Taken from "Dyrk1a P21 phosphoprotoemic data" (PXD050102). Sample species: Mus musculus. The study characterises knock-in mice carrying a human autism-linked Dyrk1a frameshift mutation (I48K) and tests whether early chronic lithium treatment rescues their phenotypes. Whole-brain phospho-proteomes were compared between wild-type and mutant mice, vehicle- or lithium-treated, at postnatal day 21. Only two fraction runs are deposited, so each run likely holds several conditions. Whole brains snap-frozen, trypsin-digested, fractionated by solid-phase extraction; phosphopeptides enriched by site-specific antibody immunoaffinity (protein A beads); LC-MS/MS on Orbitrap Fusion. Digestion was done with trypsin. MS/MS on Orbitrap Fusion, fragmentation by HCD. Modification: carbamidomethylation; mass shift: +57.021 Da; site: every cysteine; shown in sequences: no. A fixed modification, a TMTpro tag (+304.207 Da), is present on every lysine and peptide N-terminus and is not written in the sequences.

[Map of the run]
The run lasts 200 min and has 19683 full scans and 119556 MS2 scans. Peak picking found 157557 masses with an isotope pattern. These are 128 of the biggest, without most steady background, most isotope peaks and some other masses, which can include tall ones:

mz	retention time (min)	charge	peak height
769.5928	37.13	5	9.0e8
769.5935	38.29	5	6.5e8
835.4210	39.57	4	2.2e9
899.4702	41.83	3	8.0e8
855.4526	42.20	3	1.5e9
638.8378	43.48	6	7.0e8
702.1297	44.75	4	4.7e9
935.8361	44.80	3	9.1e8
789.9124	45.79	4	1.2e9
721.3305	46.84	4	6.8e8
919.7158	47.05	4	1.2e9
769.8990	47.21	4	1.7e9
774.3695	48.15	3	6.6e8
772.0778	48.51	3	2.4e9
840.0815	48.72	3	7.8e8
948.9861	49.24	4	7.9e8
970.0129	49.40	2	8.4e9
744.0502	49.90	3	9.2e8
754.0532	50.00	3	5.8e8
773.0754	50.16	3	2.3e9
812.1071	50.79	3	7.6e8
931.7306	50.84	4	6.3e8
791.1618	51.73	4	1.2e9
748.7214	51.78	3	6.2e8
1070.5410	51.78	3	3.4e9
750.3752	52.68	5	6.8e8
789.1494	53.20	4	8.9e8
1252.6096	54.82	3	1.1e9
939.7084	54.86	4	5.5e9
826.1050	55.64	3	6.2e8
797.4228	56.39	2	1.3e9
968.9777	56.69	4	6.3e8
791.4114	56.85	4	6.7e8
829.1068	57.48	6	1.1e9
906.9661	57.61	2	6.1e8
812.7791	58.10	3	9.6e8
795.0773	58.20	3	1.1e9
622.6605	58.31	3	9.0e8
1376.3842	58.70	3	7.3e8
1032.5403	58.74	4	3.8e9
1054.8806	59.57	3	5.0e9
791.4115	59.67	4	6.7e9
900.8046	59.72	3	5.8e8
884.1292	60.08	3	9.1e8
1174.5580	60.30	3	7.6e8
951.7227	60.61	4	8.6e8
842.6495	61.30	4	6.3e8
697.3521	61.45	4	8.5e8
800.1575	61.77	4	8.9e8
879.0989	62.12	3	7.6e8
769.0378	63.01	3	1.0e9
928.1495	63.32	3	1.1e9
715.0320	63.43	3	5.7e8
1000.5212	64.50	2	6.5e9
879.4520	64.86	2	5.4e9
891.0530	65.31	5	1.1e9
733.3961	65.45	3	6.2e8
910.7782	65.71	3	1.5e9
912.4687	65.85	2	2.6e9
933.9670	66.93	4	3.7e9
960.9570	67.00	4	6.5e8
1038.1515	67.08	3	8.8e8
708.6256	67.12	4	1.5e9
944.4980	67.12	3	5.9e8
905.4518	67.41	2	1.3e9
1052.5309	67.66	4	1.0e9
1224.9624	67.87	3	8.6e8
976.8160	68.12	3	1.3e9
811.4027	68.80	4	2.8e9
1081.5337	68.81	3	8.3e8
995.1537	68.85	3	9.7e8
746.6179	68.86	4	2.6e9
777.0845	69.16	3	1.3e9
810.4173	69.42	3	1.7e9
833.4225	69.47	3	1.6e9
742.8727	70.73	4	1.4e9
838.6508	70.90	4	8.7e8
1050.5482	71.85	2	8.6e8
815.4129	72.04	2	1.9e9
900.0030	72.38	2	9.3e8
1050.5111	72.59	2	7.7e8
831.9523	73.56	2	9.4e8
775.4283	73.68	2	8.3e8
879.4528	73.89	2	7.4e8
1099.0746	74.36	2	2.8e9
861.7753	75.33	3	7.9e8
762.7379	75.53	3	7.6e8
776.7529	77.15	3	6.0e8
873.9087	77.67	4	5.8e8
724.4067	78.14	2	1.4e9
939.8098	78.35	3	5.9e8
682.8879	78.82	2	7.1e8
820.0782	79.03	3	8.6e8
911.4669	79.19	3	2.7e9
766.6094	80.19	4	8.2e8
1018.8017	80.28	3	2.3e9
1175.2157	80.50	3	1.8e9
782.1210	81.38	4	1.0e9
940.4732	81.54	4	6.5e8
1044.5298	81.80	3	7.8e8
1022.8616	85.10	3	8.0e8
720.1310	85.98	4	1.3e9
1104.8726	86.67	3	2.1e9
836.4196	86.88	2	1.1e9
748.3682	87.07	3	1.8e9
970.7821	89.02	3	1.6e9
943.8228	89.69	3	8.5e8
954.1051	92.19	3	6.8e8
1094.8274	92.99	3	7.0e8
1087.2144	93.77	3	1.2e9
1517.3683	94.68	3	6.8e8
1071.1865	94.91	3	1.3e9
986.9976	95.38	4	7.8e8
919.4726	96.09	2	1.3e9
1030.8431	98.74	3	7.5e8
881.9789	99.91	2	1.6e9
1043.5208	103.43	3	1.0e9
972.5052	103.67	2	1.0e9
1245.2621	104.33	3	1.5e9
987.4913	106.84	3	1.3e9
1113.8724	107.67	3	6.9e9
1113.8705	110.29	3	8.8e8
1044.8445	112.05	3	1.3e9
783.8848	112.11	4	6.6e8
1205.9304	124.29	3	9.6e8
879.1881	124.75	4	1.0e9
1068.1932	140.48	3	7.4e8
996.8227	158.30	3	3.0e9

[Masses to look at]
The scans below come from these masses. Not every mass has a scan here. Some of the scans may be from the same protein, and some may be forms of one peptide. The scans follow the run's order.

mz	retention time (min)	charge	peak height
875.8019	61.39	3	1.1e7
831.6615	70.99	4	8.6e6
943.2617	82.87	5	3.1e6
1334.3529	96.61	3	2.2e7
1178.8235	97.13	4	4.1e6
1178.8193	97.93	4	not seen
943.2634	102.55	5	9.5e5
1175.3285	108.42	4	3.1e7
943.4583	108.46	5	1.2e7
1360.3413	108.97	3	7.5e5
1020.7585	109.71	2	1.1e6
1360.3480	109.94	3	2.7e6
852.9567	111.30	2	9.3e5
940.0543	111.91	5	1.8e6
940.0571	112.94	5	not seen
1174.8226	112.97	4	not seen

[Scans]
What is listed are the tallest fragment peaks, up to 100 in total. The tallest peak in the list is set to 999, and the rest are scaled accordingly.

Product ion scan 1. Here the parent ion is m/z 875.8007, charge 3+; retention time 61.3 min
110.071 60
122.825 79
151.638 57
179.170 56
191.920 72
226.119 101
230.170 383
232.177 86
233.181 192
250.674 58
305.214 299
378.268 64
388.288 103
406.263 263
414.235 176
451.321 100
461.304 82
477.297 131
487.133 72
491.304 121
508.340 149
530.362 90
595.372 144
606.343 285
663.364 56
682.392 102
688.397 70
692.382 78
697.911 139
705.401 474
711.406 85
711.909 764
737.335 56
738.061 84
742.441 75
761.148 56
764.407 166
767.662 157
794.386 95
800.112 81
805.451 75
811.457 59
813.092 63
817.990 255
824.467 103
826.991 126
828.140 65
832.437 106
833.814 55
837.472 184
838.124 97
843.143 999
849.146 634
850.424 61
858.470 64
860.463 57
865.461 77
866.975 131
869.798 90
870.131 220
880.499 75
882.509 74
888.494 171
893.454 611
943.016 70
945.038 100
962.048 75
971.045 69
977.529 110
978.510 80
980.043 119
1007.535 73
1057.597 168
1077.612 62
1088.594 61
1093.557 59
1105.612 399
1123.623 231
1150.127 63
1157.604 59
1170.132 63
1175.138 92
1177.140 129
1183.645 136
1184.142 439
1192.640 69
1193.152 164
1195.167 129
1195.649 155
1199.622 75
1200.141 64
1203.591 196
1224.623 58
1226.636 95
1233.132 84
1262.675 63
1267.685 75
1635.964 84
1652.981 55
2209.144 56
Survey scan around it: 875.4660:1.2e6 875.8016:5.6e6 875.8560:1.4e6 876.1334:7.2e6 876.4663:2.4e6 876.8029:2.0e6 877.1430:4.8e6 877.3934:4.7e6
Suggested sequence: TAEGTEPKPQGAIRS(ph)PQGL - 99%
Source protein: Ankyrin-2 (Ank2, Q8C8R3)
What each peak is: y4 = 414.235, y6 = 737.335, y7 = 850.424, y11 = 1203.591, y13++ = 866.975, b1 = 406.263, b2 = 477.297, b3 = 606.343, b4 = 663.364, b5 = 764.407, b6 = 893.454, b8++ = 711.909, b10++ = 824.467, b12++ = 888.494, b13++ = 945.038, y9-H3PO4 = 880.499, y11-H3PO4 = 1105.612, y13-H3PO4++ = 817.990, y13-NH3++ = 858.470, y14-H3PO4++ = 882.509, b15-H3PO4++ = 1057.597, a1 = 378.268, a6 = 865.461, prec-H3PO4+++ = 843.143, prec-H2O+++ = 869.798, prec-NH3+++ = 870.131, PQ internal = 226.119, PK internal = 530.362, cleaved tag = 305.214

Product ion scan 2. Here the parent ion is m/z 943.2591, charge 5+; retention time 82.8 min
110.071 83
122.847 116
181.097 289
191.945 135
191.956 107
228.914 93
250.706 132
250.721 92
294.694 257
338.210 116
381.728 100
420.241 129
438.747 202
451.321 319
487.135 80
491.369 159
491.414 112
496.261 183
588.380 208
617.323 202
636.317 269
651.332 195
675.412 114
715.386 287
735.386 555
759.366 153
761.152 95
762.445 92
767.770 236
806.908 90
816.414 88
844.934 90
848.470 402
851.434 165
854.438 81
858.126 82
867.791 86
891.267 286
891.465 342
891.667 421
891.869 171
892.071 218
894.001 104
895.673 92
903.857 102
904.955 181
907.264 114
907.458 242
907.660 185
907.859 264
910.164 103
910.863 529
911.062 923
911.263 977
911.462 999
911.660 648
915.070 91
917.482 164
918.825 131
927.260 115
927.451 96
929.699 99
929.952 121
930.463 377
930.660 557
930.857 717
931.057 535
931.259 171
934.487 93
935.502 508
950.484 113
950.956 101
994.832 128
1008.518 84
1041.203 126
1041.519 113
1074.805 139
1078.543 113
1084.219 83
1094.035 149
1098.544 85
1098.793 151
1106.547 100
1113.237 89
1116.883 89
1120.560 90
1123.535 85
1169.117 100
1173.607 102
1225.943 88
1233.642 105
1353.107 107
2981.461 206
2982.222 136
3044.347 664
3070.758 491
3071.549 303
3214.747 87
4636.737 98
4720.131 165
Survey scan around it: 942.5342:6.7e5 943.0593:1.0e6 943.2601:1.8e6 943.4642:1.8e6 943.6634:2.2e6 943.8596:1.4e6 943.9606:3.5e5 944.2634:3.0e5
Suggested sequence: DSEVLSPM(ox)ADES(ph)LAVSHKDSLEAS(ph)PVLEDNSSHK - 25%; else DSEVLSPM(ox)ADESLAVSHKDS(ph)LEAS(ph)PVLEDNSSHK - 15%; else DSEVLSPM(ox)ADESLAVS(ph)HKDSLEAS(ph)PVLEDNSSHK - 15%; else DSEVLSPM(ox)ADES(ph)LAVS(ph)HKDSLEASPVLEDNSSHK - 10%
Source protein: Ankyrin-2 (Ank2, Q8C8R3), if the peptide is right
What each peak is, assuming the first: y1 = 451.321, y2 = 588.380, y2++ = 294.694, y3 = 675.412, y3++ = 338.210, y4 = 762.445, y4++ = 381.728, y5++ = 438.747, y6++ = 496.261, y7 = 1120.560, y8 = 1233.642, y8++ = 617.323, y10++ = 715.386, b1 = 420.241, b3 = 636.317, b4 = 735.386, b5 = 848.470, b6 = 935.502, b22-CH4SO = 2981.461, prec-CH4SO^5 = 930.463, immonium H = 110.071, prec-CH4SO^5 M+1 = 930.660, prec-CH4SO^5 M+2 = 930.857, prec-CH4SO^5 M+3 = 931.057

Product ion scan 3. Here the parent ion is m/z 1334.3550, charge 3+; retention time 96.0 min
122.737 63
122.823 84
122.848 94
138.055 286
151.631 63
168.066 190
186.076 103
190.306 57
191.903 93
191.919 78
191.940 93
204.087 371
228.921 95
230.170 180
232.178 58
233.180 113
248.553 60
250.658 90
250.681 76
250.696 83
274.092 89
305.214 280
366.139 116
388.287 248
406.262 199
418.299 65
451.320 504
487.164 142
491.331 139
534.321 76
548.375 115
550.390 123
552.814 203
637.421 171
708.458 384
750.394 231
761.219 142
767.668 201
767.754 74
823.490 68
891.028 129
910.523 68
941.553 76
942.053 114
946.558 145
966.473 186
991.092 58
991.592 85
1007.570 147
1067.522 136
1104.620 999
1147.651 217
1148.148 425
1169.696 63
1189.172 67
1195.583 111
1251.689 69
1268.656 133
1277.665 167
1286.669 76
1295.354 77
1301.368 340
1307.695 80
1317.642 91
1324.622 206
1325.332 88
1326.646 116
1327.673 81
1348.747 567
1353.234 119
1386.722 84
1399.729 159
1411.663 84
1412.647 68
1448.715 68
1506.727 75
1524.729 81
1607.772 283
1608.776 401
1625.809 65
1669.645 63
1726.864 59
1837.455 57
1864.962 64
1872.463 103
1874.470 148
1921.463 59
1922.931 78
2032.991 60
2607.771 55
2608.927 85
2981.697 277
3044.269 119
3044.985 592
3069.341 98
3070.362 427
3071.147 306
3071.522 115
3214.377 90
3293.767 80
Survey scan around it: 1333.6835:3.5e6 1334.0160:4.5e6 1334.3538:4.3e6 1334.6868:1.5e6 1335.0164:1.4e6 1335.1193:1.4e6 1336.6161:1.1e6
Suggested sequence: TQSESETQESLT(ph)PSEVTKPFPPSDASVK at M+2 - 95%
Source protein: Ankyrin-2 (Ank2, Q8C8R3)
What each peak is: y1 = 451.320, y2 = 550.390, y3 = 637.421, y4 = 708.458, y5 = 823.490, y6 = 910.523, y7 = 1007.570, y8 = 1104.620, y8++ = 552.814, y9 = 1251.689, y10 = 1348.747, y11++ = 891.028, y12++ = 941.553, y13++ = 991.092, y16++ = 1147.651, b1 = 406.262, b2 = 534.321, b4 = 750.394, b6 = 966.473, b7 = 1067.522, b8 = 1195.583, b9 = 1324.622, b10 = 1411.663, b11 = 1524.729, y17-H3PO4++ = 1189.172, b11-H2O = 1506.727, b12-H3PO4 = 1607.772, b18-NH3++ = 1317.642, b22-H2O = 3071.522, prec-H2O+++ = 1327.673, PSEVTK internal = 946.558, cleaved tag = 305.214, y12++ M+1 = 942.053, y13++ M+1 = 991.592, y16++ M+1 = 1148.148, b12-H3PO4 M+1 = 1608.776

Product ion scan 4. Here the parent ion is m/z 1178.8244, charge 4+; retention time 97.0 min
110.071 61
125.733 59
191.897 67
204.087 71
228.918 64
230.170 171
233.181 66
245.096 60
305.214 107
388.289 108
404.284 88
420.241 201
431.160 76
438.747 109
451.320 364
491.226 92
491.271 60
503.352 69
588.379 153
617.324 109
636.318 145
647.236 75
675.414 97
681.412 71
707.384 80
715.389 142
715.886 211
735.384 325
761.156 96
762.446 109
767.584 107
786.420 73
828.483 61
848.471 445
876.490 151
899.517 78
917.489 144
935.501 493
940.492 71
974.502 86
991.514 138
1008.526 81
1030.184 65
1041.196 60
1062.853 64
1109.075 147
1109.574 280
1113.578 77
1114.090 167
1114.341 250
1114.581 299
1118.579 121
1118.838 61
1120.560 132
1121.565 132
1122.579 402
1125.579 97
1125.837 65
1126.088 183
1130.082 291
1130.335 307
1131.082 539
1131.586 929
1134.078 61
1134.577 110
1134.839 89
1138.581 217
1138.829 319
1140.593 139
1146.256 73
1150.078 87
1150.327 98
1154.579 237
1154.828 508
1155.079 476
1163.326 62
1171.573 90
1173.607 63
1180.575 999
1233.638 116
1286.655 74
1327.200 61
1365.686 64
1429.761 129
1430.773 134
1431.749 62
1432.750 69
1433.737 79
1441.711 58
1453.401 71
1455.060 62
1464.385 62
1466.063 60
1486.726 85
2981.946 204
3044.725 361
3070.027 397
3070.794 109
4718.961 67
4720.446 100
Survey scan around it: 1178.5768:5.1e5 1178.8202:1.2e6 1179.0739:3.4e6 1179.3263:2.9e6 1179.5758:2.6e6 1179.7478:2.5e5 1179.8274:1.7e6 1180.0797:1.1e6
Suggested sequence: DSEVLSPM(ox)ADES(ph)LAVSHKDSLEAS(ph)PVLEDNSSHK - 25%; else DSEVLSPM(ox)ADESLAVSHKDS(ph)LEAS(ph)PVLEDNSSHK - 20%; else DSEVLSPM(ox)ADESLAVS(ph)HKDSLEAS(ph)PVLEDNSSHK - 20%; else DSEVLSPM(ox)ADES(ph)LAVS(ph)HKDSLEASPVLEDNSSHK - 5%
Source protein: Ankyrin-2 (Ank2, Q8C8R3), if the peptide is right
What each peak is, assuming the first: y1 = 451.320, y2 = 588.379, y3 = 675.414, y4 = 762.446, y5 = 876.490, y5++ = 438.747, y6 = 991.514, y7 = 1120.560, y8 = 1233.638, y8++ = 617.324, y10 = 1429.761, y10++ = 715.389, b1 = 420.241, b3 = 636.318, b4 = 735.384, b5 = 848.471, b6 = 935.501, b6-H2O = 917.489, PM(ox)AD internal = 431.160, immonium H = 110.071, cleaved tag = 305.214, y10++ M+1 = 715.886, y7 M+1 = 1121.565, y10 M+1 = 1430.773

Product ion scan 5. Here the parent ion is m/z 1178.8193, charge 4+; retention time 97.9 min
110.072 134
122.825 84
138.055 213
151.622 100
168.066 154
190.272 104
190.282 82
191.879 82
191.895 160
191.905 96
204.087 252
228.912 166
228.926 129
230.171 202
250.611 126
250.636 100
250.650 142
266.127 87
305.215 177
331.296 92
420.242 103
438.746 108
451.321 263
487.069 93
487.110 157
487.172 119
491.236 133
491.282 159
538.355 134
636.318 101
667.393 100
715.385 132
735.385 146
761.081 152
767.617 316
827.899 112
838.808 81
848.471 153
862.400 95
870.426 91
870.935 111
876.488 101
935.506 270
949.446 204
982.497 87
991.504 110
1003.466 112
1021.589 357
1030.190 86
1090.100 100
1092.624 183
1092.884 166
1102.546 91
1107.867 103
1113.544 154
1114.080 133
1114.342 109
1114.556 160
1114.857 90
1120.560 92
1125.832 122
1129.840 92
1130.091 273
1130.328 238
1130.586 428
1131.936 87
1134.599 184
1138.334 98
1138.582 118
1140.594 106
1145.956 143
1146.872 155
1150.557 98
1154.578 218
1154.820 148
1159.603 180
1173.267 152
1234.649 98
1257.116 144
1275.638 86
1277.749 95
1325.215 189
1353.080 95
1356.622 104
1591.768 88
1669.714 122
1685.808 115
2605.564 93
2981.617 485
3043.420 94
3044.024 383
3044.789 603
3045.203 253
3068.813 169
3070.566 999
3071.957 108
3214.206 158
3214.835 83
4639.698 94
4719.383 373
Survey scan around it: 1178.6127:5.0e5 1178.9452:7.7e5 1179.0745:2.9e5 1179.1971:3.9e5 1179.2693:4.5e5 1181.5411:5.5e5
Suggested sequence: DSEVLSPM(ox)ADES(ph)LAVSHKDSLEAS(ph)PVLEDNSSHK - 20%; else DSEVLSPM(ox)ADESLAVSHKDS(ph)LEAS(ph)PVLEDNSSHK - 20%; else DSEVLSPM(ox)ADESLAVS(ph)HKDSLEAS(ph)PVLEDNSSHK - 15%; else DSEVLSPM(ox)ADES(ph)LAVS(ph)HKDSLEASPVLEDNSSHK - 10%
Source protein: Ankyrin-2 (Ank2, Q8C8R3), if the peptide is right
What each peak is, assuming the first: y1 = 451.321, y5 = 876.488, y5++ = 438.746, y7 = 1120.560, y10++ = 715.385, b1 = 420.242, b3 = 636.318, b4 = 735.385, b5 = 848.471, b6 = 935.506, y7-H2O = 1102.546, immonium H = 110.072, cleaved tag = 305.215

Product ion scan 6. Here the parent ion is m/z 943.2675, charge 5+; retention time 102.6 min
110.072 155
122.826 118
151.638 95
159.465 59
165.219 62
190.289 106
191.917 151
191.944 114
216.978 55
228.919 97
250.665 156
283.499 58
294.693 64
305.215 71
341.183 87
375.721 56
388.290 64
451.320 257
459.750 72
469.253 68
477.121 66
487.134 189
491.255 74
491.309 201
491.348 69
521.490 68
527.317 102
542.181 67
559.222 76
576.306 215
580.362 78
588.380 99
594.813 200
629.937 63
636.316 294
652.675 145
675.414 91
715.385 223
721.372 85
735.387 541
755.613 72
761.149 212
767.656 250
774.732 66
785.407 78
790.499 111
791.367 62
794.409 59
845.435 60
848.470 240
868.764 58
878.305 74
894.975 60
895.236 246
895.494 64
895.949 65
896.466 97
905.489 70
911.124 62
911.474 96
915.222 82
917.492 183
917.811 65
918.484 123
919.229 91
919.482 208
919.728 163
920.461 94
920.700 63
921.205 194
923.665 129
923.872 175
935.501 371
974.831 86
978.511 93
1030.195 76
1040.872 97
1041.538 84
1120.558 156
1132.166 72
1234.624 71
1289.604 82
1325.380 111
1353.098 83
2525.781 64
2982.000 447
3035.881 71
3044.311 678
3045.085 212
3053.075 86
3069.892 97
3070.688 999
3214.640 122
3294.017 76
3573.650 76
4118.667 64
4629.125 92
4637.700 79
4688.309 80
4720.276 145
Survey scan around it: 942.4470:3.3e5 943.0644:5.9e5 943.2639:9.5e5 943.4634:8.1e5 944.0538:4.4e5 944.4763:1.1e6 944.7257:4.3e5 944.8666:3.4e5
Suggested sequence: DSEVLSPM(ox)ADESLAVSHKDS(ph)LEAS(ph)PVLEDNSSHK - 40%; else DSEVLSPM(ox)ADESLAVS(ph)HKDSLEAS(ph)PVLEDNSSHK - 35%; else DSEVLSPM(ox)ADESLAVS(ph)HKDS(ph)LEASPVLEDNSSHK - 5%
Source protein: Ankyrin-2 (Ank2, Q8C8R3)
What each peak is, assuming the first: y1 = 451.320, y2 = 588.380, y2++ = 294.693, y3 = 675.414, y7 = 1120.558, y10++ = 715.385, b3 = 636.316, b4 = 735.387, b5 = 848.470, b6 = 935.501, y12-H3PO4++ = 785.407, b6-H2O = 917.492, prec-H3PO4^5 = 923.665, immonium H = 110.072, cleaved tag = 305.215, prec-H3PO4^5 M+1 = 923.872

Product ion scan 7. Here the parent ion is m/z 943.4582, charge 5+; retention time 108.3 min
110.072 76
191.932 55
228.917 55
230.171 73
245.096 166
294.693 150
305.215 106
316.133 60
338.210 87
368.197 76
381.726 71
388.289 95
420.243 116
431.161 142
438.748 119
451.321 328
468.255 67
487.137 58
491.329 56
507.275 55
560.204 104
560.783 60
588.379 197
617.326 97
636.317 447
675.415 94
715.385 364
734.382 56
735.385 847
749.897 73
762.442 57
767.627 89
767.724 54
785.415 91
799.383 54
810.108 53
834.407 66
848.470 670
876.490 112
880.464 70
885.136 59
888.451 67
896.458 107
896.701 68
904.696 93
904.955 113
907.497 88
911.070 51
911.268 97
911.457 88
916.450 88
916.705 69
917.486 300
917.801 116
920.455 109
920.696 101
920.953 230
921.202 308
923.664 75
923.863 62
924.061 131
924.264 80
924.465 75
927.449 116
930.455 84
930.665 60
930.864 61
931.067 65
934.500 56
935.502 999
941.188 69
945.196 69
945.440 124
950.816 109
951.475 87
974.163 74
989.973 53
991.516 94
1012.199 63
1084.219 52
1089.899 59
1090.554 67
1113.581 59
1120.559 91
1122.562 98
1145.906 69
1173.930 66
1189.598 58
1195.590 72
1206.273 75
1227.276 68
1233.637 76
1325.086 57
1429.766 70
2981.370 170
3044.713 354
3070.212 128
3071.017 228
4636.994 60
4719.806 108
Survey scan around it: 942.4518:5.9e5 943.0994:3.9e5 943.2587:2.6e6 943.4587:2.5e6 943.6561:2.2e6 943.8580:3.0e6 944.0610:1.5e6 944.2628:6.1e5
Suggested sequence: DSEVLSPM(ox)ADESLAVSHKDS(ph)LEAS(ph)PVLEDNSSHK at M+1 - 65%; else DSEVLSPM(ox)ADES(ph)LAVSHKDSLEAS(ph)PVLEDNSSHK at M+1 - 15%; else DSEVLSPM(ox)ADESLAVS(ph)HKDSLEAS(ph)PVLEDNSSHK at M+1 - 15%
Source protein: Ankyrin-2 (Ank2, Q8C8R3)
What each peak is, assuming the first: y1 = 451.321, y2 = 588.379, y2++ = 294.693, y3 = 675.415, y3++ = 338.210, y4 = 762.442, y4++ = 381.726, y5 = 876.490, y5++ = 438.748, y6 = 991.516, y7 = 1120.559, y7++ = 560.783, y8 = 1233.637, y8++ = 617.326, y10 = 1429.766, y10++ = 715.385, y12++ = 834.407, b1 = 420.243, b2 = 507.275, b3 = 636.317, b4 = 735.385, b5 = 848.470, b6 = 935.502, y11-H3PO4++ = 749.897, y12-H3PO4++ = 785.415, y15-H3PO4++ = 989.973, b6-H2O = 917.486, prec-H3PO4^5 = 923.664, prec-CH4SO^5 = 930.455, PM(ox) internal = 245.096, PM(ox)A internal = 316.133, PM(ox)AD internal = 431.161, PM(ox)ADE internal = 560.204, immonium H = 110.072, cleaved tag = 305.215, prec-H3PO4^5 M+1 = 923.863, prec-H3PO4^5 M+2 = 924.061, prec-H3PO4^5 M+3 = 924.264

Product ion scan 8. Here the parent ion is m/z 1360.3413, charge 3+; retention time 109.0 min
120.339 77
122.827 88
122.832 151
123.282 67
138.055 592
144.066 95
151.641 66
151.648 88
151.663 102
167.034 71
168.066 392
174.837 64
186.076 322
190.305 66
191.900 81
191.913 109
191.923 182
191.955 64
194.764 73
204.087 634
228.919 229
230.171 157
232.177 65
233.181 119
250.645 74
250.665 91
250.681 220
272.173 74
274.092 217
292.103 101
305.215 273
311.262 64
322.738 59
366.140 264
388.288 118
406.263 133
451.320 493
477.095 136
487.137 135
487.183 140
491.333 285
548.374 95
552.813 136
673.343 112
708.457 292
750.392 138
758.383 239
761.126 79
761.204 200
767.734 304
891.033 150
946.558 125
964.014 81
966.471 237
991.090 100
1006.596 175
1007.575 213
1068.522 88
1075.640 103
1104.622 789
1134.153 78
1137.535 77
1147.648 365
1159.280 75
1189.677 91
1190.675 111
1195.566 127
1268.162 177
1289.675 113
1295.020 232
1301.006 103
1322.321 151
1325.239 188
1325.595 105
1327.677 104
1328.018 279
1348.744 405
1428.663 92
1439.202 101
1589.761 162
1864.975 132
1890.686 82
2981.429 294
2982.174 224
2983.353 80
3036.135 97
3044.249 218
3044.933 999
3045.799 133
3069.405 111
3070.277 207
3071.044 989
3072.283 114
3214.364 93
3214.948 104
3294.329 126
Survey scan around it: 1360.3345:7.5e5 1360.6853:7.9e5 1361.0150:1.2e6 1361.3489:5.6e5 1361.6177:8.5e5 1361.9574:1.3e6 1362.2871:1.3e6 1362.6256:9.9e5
Suggested sequence: TQSESETQES(ph)LT(ph)PSEVTKPFPPSDASVK - 65%; else TQSESET(ph)QESLT(ph)PSEVTKPFPPSDASVK - 10%; else TQSESET(ph)QES(ph)LTPSEVTKPFPPSDASVK - 5%
Source protein: Ankyrin-2 (Ank2, Q8C8R3)
What each peak is, assuming the first: y1 = 451.320, y4 = 708.457, y7 = 1007.575, y8 = 1104.622, y8++ = 552.813, y10 = 1348.744, y11++ = 891.033, y13++ = 991.090, y16++ = 1147.648, b1 = 406.263, b4 = 750.392, b6 = 966.471, b8 = 1195.566, b20-H3PO4++ = 1439.202, prec-H3PO4+++ = 1327.677, PSEVTK internal = 946.558, cleaved tag = 305.215, prec-H3PO4+++ M+1 = 1328.018

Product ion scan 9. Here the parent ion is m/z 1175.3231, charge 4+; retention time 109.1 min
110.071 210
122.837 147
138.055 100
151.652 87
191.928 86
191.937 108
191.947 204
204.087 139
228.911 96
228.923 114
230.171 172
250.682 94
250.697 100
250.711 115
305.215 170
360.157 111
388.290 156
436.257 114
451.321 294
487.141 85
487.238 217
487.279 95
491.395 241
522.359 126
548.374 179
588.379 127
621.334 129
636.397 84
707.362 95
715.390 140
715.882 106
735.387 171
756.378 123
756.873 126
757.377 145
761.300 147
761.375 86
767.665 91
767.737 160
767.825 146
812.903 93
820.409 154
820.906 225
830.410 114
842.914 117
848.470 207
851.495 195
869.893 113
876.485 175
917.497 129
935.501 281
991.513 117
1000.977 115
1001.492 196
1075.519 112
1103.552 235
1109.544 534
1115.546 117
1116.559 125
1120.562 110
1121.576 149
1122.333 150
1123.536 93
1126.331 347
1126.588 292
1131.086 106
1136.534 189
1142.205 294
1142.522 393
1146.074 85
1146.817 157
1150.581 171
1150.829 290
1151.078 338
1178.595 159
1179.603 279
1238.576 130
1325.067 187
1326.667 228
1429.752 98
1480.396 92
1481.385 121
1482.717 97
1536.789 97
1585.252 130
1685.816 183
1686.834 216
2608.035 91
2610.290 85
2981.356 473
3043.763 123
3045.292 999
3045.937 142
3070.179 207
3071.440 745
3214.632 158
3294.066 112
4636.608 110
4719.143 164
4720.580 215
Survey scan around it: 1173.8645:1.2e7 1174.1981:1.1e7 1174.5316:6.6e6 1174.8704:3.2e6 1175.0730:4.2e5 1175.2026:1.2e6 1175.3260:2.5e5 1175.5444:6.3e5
Suggested sequence: DSEVLSPMADESLAVSHKDS(ph)LEAS(ph)PVLEDNSSHK at M+2 - 20%; else DSEVLSPMADES(ph)LAVSHKDSLEAS(ph)PVLEDNSSHK at M+2 - 20%; else DSEVLSPMADESLAVS(ph)HKDSLEAS(ph)PVLEDNSSHK at M+2 - 20%; else DSEVLS(ph)PMADESLAVSHKDSLEAS(ph)PVLEDNSSHK at M+2 - 5%
Source protein: Ankyrin-2 (Ank2, Q8C8R3), if the peptide is right
What each peak is, assuming the first: y1 = 451.321, y2 = 588.379, y5 = 876.485, y6 = 991.513, y7 = 1120.562, y10 = 1429.752, y10++ = 715.390, b4 = 735.387, b5 = 848.470, b6 = 935.501, b6-H2O = 917.497, b24-H3PO4++ = 1585.252, immonium H = 110.071, cleaved tag = 305.215

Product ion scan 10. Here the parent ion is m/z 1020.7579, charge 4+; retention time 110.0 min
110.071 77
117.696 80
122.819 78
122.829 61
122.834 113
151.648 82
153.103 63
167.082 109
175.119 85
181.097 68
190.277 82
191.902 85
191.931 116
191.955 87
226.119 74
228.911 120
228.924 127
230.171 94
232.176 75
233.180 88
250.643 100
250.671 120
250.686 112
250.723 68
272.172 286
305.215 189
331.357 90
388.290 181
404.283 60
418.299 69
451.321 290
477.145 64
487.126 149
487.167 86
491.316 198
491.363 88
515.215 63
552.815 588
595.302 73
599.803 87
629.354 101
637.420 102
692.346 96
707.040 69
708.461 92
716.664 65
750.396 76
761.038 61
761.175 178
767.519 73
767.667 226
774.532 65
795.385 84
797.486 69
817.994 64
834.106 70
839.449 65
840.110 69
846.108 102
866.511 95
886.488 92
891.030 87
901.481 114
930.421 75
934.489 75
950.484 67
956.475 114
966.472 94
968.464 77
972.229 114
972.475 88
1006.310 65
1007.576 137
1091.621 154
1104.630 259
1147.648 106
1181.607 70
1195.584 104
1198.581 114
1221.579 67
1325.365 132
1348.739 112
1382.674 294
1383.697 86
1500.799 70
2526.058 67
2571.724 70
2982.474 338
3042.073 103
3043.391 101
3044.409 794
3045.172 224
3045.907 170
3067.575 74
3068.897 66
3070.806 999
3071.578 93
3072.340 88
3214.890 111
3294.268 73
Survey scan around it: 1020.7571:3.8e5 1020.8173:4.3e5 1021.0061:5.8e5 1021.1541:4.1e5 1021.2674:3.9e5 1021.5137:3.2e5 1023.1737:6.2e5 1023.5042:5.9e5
Suggested sequence: TQSESETQES(ph)LT(ph)PSEVTKPFPPSDASVK at M+1 - 60%; else TQSESET(ph)QESLT(ph)PSEVTKPFPPSDASVK at M+1 - 5%; else TQSESETQESLT(ph)PS(ph)EVTKPFPPSDASVK at M+1 - 5%
Source protein: Ankyrin-2 (Ank2, Q8C8R3), if the peptide is right
What each peak is, assuming the first: y1 = 451.321, y3 = 637.420, y4 = 708.461, y7 = 1007.576, y8 = 1104.630, y8++ = 552.815, y10 = 1348.739, y11++ = 891.030, y16++ = 1147.648, b4 = 750.396, b6 = 966.472, b8 = 1195.584, cleaved tag = 305.215

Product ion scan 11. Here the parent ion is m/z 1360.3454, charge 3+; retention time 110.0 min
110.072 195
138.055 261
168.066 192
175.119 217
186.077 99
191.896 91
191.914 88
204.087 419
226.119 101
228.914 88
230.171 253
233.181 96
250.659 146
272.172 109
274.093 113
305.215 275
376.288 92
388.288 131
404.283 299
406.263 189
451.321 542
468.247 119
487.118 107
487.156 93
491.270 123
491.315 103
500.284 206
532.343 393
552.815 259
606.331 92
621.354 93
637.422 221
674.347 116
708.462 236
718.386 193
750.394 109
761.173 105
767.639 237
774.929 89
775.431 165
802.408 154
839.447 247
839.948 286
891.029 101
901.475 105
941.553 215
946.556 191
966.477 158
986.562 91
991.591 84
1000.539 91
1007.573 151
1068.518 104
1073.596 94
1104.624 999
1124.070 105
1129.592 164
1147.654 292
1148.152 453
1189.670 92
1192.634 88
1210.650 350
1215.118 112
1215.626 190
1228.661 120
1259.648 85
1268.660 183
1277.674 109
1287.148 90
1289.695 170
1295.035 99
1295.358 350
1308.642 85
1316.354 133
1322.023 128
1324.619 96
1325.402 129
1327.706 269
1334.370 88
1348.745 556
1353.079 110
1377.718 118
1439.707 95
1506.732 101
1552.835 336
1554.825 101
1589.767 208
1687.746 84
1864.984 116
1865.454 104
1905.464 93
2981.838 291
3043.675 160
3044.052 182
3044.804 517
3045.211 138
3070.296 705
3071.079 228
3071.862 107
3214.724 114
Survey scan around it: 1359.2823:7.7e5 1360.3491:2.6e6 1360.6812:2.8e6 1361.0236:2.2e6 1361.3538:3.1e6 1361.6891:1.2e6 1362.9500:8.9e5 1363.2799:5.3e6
Suggested sequence: TQSESETQES(ph)LT(ph)PSEVTKPFPPSDASVK - 60%; else TQSESET(ph)QESLT(ph)PSEVTKPFPPSDASVK - 25%
Source protein: Ankyrin-2 (Ank2, Q8C8R3)
What each peak is, assuming the first: y1 = 451.321, y3 = 637.422, y4 = 708.462, y7 = 1007.573, y8 = 1104.624, y8++ = 552.815, y10 = 1348.745, y11++ = 891.029, y12++ = 941.553, y16++ = 1147.654, b1 = 406.263, b3 = 621.354, b4 = 750.394, b6 = 966.477, b9 = 1324.619, b12-H3PO4 = 1687.746, PSEVTK internal = 946.556, cleaved tag = 305.215, y16++ M+1 = 1148.152

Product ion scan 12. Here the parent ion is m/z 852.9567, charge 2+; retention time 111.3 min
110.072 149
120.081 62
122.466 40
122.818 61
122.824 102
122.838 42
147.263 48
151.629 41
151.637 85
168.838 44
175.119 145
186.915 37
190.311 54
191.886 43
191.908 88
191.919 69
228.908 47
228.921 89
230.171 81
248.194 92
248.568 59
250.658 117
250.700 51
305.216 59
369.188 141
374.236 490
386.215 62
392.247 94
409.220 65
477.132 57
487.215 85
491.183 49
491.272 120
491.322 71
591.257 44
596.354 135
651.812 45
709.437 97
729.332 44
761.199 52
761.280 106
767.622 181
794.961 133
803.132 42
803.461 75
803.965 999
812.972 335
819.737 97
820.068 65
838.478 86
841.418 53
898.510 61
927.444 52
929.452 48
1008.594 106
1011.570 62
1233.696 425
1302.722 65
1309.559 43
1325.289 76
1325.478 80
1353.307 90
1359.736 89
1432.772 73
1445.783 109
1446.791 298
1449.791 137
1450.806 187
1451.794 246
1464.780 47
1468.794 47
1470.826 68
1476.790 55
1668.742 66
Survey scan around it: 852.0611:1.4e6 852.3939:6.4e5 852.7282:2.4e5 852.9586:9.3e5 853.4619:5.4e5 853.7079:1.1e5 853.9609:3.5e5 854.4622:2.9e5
Suggested sequence: S(ph)PQGLELPLPNR - 99%
Source protein: Ankyrin-2 (Ank2, Q8C8R3)
What each peak is: y1 = 175.119, y3 = 386.215, y5 = 596.354, y6 = 709.437, y7 = 838.478, y9 = 1008.594, y11 = 1233.696, y3-NH3 = 369.188, prec-H3PO4++ = 803.965, cleaved tag = 305.216

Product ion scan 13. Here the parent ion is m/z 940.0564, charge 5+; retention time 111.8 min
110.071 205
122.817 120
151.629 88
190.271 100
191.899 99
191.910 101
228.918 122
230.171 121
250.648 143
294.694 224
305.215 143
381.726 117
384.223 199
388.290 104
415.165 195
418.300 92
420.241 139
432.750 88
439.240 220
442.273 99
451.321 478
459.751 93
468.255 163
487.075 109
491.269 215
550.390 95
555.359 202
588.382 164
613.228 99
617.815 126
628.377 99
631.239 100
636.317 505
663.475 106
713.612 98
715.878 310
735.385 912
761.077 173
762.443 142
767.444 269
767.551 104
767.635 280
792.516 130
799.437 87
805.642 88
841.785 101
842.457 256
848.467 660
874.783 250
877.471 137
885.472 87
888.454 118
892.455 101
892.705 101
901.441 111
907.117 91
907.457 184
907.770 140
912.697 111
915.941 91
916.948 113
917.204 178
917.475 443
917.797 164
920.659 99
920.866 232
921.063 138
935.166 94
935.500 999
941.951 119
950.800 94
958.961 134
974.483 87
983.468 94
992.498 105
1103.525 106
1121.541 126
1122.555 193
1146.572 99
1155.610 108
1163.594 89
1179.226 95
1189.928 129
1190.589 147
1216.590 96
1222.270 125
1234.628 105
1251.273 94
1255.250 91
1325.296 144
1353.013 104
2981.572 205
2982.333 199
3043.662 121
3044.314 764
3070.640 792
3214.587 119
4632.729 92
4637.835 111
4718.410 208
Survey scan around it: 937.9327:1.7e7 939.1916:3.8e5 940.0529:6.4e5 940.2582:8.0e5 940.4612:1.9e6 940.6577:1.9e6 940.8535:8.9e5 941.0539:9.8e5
Suggested sequence: DSEVLSPMADES(ph)LAVSHKDSLEAS(ph)PVLEDNSSHK - 20%; else DSEVLSPMADESLAVSHKDS(ph)LEAS(ph)PVLEDNSSHK - 20%; else DSEVLSPMADESLAVS(ph)HKDSLEAS(ph)PVLEDNSSHK - 15%; else DSEVLSPMADES(ph)LAVS(ph)HKDSLEASPVLEDNSSHK - 15%
Source protein: Ankyrin-2 (Ank2, Q8C8R3), if the peptide is right
What each peak is, assuming the first: y1 = 451.321, y2 = 588.382, y2++ = 294.694, y4 = 762.443, y4++ = 381.726, b1 = 420.241, b3 = 636.317, b4 = 735.385, b5 = 848.467, b6 = 935.500, b8 = 1163.594, b9 = 1234.628, y6-NH3 = 974.483, y7-NH3 = 1103.525, PMAD internal = 415.165, immonium H = 110.071, cleaved tag = 305.215

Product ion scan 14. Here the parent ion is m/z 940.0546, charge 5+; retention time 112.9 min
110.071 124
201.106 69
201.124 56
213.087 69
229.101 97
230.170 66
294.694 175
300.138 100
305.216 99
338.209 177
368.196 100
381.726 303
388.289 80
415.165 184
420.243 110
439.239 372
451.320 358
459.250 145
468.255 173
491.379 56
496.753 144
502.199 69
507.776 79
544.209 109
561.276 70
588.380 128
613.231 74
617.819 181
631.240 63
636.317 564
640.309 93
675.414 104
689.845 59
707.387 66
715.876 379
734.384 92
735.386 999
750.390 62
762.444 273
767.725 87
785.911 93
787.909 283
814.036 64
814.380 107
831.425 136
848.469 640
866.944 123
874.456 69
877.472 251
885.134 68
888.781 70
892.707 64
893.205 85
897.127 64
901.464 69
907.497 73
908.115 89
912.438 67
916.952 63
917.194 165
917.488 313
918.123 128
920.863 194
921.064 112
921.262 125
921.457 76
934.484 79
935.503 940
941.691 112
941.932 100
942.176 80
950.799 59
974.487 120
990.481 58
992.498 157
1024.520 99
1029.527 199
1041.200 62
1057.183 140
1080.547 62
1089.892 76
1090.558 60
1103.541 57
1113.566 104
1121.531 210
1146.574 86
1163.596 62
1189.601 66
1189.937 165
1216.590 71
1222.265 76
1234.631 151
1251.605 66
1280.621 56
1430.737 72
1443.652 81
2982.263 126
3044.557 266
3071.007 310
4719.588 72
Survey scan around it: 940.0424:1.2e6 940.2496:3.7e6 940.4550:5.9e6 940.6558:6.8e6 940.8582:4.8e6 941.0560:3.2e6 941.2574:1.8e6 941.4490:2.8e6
Suggested sequence: DSEVLSPMADES(ph)LAVSHKDSLEAS(ph)PVLEDNSSHK - 20%; else DSEVLSPMADESLAVSHKDS(ph)LEAS(ph)PVLEDNSSHK - 20%; else DSEVLSPMADESLAVS(ph)HKDSLEAS(ph)PVLEDNSSHK - 15%; else DSEVLSPMADES(ph)LAVS(ph)HKDSLEASPVLEDNSSHK - 15%
Source protein: Ankyrin-2 (Ank2, Q8C8R3), if the peptide is right
What each peak is, assuming the first: y1 = 451.320, y2 = 588.380, y2++ = 294.694, y3 = 675.414, y3++ = 338.209, y4 = 762.444, y4++ = 381.726, b1 = 420.243, b3 = 636.317, b4 = 735.386, b5 = 848.469, b6 = 935.503, b8 = 1163.596, b9 = 1234.631, y6-NH3 = 974.487, y7-NH3 = 1103.541, b6-H2O = 917.488, a4 = 707.387, PMA internal = 300.138, PMAD internal = 415.165, PMADE internal = 544.209, immonium H = 110.071, cleaved tag = 305.216

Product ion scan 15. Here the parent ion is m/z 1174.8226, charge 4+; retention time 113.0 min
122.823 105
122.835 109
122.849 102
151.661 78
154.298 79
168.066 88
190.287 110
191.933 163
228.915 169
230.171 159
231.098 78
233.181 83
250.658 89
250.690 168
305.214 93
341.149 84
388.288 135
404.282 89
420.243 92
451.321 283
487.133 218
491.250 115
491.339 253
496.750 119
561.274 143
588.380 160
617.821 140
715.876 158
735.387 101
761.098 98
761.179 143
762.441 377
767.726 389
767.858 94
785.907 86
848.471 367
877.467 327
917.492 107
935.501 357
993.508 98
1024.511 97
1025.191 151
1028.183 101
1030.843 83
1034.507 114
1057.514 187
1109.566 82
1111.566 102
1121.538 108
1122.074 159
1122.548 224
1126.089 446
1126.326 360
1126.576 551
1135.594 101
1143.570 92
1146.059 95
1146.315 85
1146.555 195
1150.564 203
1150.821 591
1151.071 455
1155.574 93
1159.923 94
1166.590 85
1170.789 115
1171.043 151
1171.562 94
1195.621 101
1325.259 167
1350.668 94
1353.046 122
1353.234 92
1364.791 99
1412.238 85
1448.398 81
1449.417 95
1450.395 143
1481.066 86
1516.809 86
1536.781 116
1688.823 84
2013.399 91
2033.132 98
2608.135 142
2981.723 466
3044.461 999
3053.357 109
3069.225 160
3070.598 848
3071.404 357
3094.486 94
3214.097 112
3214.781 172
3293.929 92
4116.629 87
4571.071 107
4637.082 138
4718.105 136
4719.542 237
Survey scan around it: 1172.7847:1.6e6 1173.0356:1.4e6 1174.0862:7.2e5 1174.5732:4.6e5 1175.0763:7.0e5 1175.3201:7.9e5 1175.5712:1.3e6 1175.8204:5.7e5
Suggested sequence: DSEVLSPMADES(ph)LAVSHKDS(ph)LEASPVLEDNSSHK - 25%; else DSEVLSPMADES(ph)LAVSHKDSLEAS(ph)PVLEDNSSHK - 15%; else DSEVLSPMADESLAVS(ph)HKDS(ph)LEASPVLEDNSSHK - 15%; else DSEVLSPMADESLAVS(ph)HKDSLEAS(ph)PVLEDNSSHK - 10%
Source protein: Ankyrin-2 (Ank2, Q8C8R3), if the peptide is right
What each peak is, assuming the first: y1 = 451.321, y2 = 588.380, y4 = 762.441, y11 = 1516.809, b1 = 420.243, b4 = 735.387, b5 = 848.471, b6 = 935.501, b19++ = 1350.668, y12-NH3++ = 785.907, b6-H2O = 917.492, cleaved tag = 305.214

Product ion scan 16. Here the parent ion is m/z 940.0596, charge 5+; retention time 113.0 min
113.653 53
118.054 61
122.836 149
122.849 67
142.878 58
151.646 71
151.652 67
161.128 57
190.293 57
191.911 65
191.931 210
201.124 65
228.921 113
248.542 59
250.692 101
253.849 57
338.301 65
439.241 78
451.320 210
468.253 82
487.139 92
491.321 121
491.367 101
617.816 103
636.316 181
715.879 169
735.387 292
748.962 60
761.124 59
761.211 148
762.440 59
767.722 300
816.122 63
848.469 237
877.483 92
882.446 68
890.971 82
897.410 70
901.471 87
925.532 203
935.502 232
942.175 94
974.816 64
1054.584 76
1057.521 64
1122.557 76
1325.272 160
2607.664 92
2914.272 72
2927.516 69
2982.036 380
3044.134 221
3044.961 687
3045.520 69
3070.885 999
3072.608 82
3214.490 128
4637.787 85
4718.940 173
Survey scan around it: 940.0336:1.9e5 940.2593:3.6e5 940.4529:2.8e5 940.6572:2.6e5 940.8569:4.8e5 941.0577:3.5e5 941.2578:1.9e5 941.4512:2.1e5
Suggested sequence: DSEVLSPMADES(ph)LAVSHKDSLEAS(ph)PVLEDNSSHK - 15%; else DSEVLSPMADESLAVS(ph)HKDSLEAS(ph)PVLEDNSSHK - 10%; else DSEVLSPMADESLAVSHKDS(ph)LEAS(ph)PVLEDNSSHK - 10%; else DSEVLSPMADES(ph)LAVS(ph)HKDSLEASPVLEDNSSHK - 5%
Source protein: Ankyrin-2 (Ank2, Q8C8R3), if the peptide is right
What each peak is, assuming the first: y1 = 451.320, y4 = 762.440, b3 = 636.316, b4 = 735.387, b5 = 848.469, b6 = 935.502

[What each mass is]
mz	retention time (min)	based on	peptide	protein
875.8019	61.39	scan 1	TAEGTEPKPQGAIRS(ph)PQGL	Ank2
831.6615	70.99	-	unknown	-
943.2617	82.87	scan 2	DSEVLSPM(ox)ADES(ph)LAVSHKDSLEAS(ph)PVLEDNSSHK (only a guess)	Ank2, if the peptide is right
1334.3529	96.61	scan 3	TQSESETQESLT(ph)PSEVTKPFPPSDASVK at M+2	Ank2
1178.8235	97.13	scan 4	DSEVLSPM(ox)ADES(ph)LAVSHKDSLEAS(ph)PVLEDNSSHK (only a guess)	Ank2, if the peptide is right
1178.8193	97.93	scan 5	DSEVLSPM(ox)ADES(ph)LAVSHKDSLEAS(ph)PVLEDNSSHK (only a guess)	Ank2, if the peptide is right
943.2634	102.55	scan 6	DSEVLSPM(ox)ADESLAVSHKDS(ph)LEAS(ph)PVLEDNSSHK (site uncertain)	Ank2
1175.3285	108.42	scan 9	DSEVLSPMADESLAVSHKDS(ph)LEAS(ph)PVLEDNSSHK at M+2 (only a guess)	Ank2, if the peptide is right
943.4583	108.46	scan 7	DSEVLSPM(ox)ADESLAVSHKDS(ph)LEAS(ph)PVLEDNSSHK at M+1 (site uncertain)	Ank2
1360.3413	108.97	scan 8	TQSESETQES(ph)LT(ph)PSEVTKPFPPSDASVK (site uncertain)	Ank2
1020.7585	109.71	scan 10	TQSESETQES(ph)LT(ph)PSEVTKPFPPSDASVK at M+1 (uncertain)	Ank2, if the peptide is right
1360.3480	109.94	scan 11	TQSESETQES(ph)LT(ph)PSEVTKPFPPSDASVK (site uncertain)	Ank2
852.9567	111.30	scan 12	S(ph)PQGLELPLPNR	Ank2
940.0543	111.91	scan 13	DSEVLSPMADES(ph)LAVSHKDSLEAS(ph)PVLEDNSSHK (only a guess)	Ank2, if the peptide is right
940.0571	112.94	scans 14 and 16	DSEVLSPMADES(ph)LAVSHKDSLEAS(ph)PVLEDNSSHK (only a guess)	Ank2, if the peptide is right
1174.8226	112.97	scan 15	DSEVLSPMADES(ph)LAVSHKDS(ph)LEASPVLEDNSSHK (only a guess)	Ank2, if the peptide is right

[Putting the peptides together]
- Scans 1, 3, 6, 7, 8, 11 and 12: 4 peptides of Ankyrin-2 (Ank2, Q8C8R3). These scans cover residues 2322-2409 of its 3898 residues. Scans 2, 4, 5, 9, 10, 13, 14, 15 and 16 may belong here too.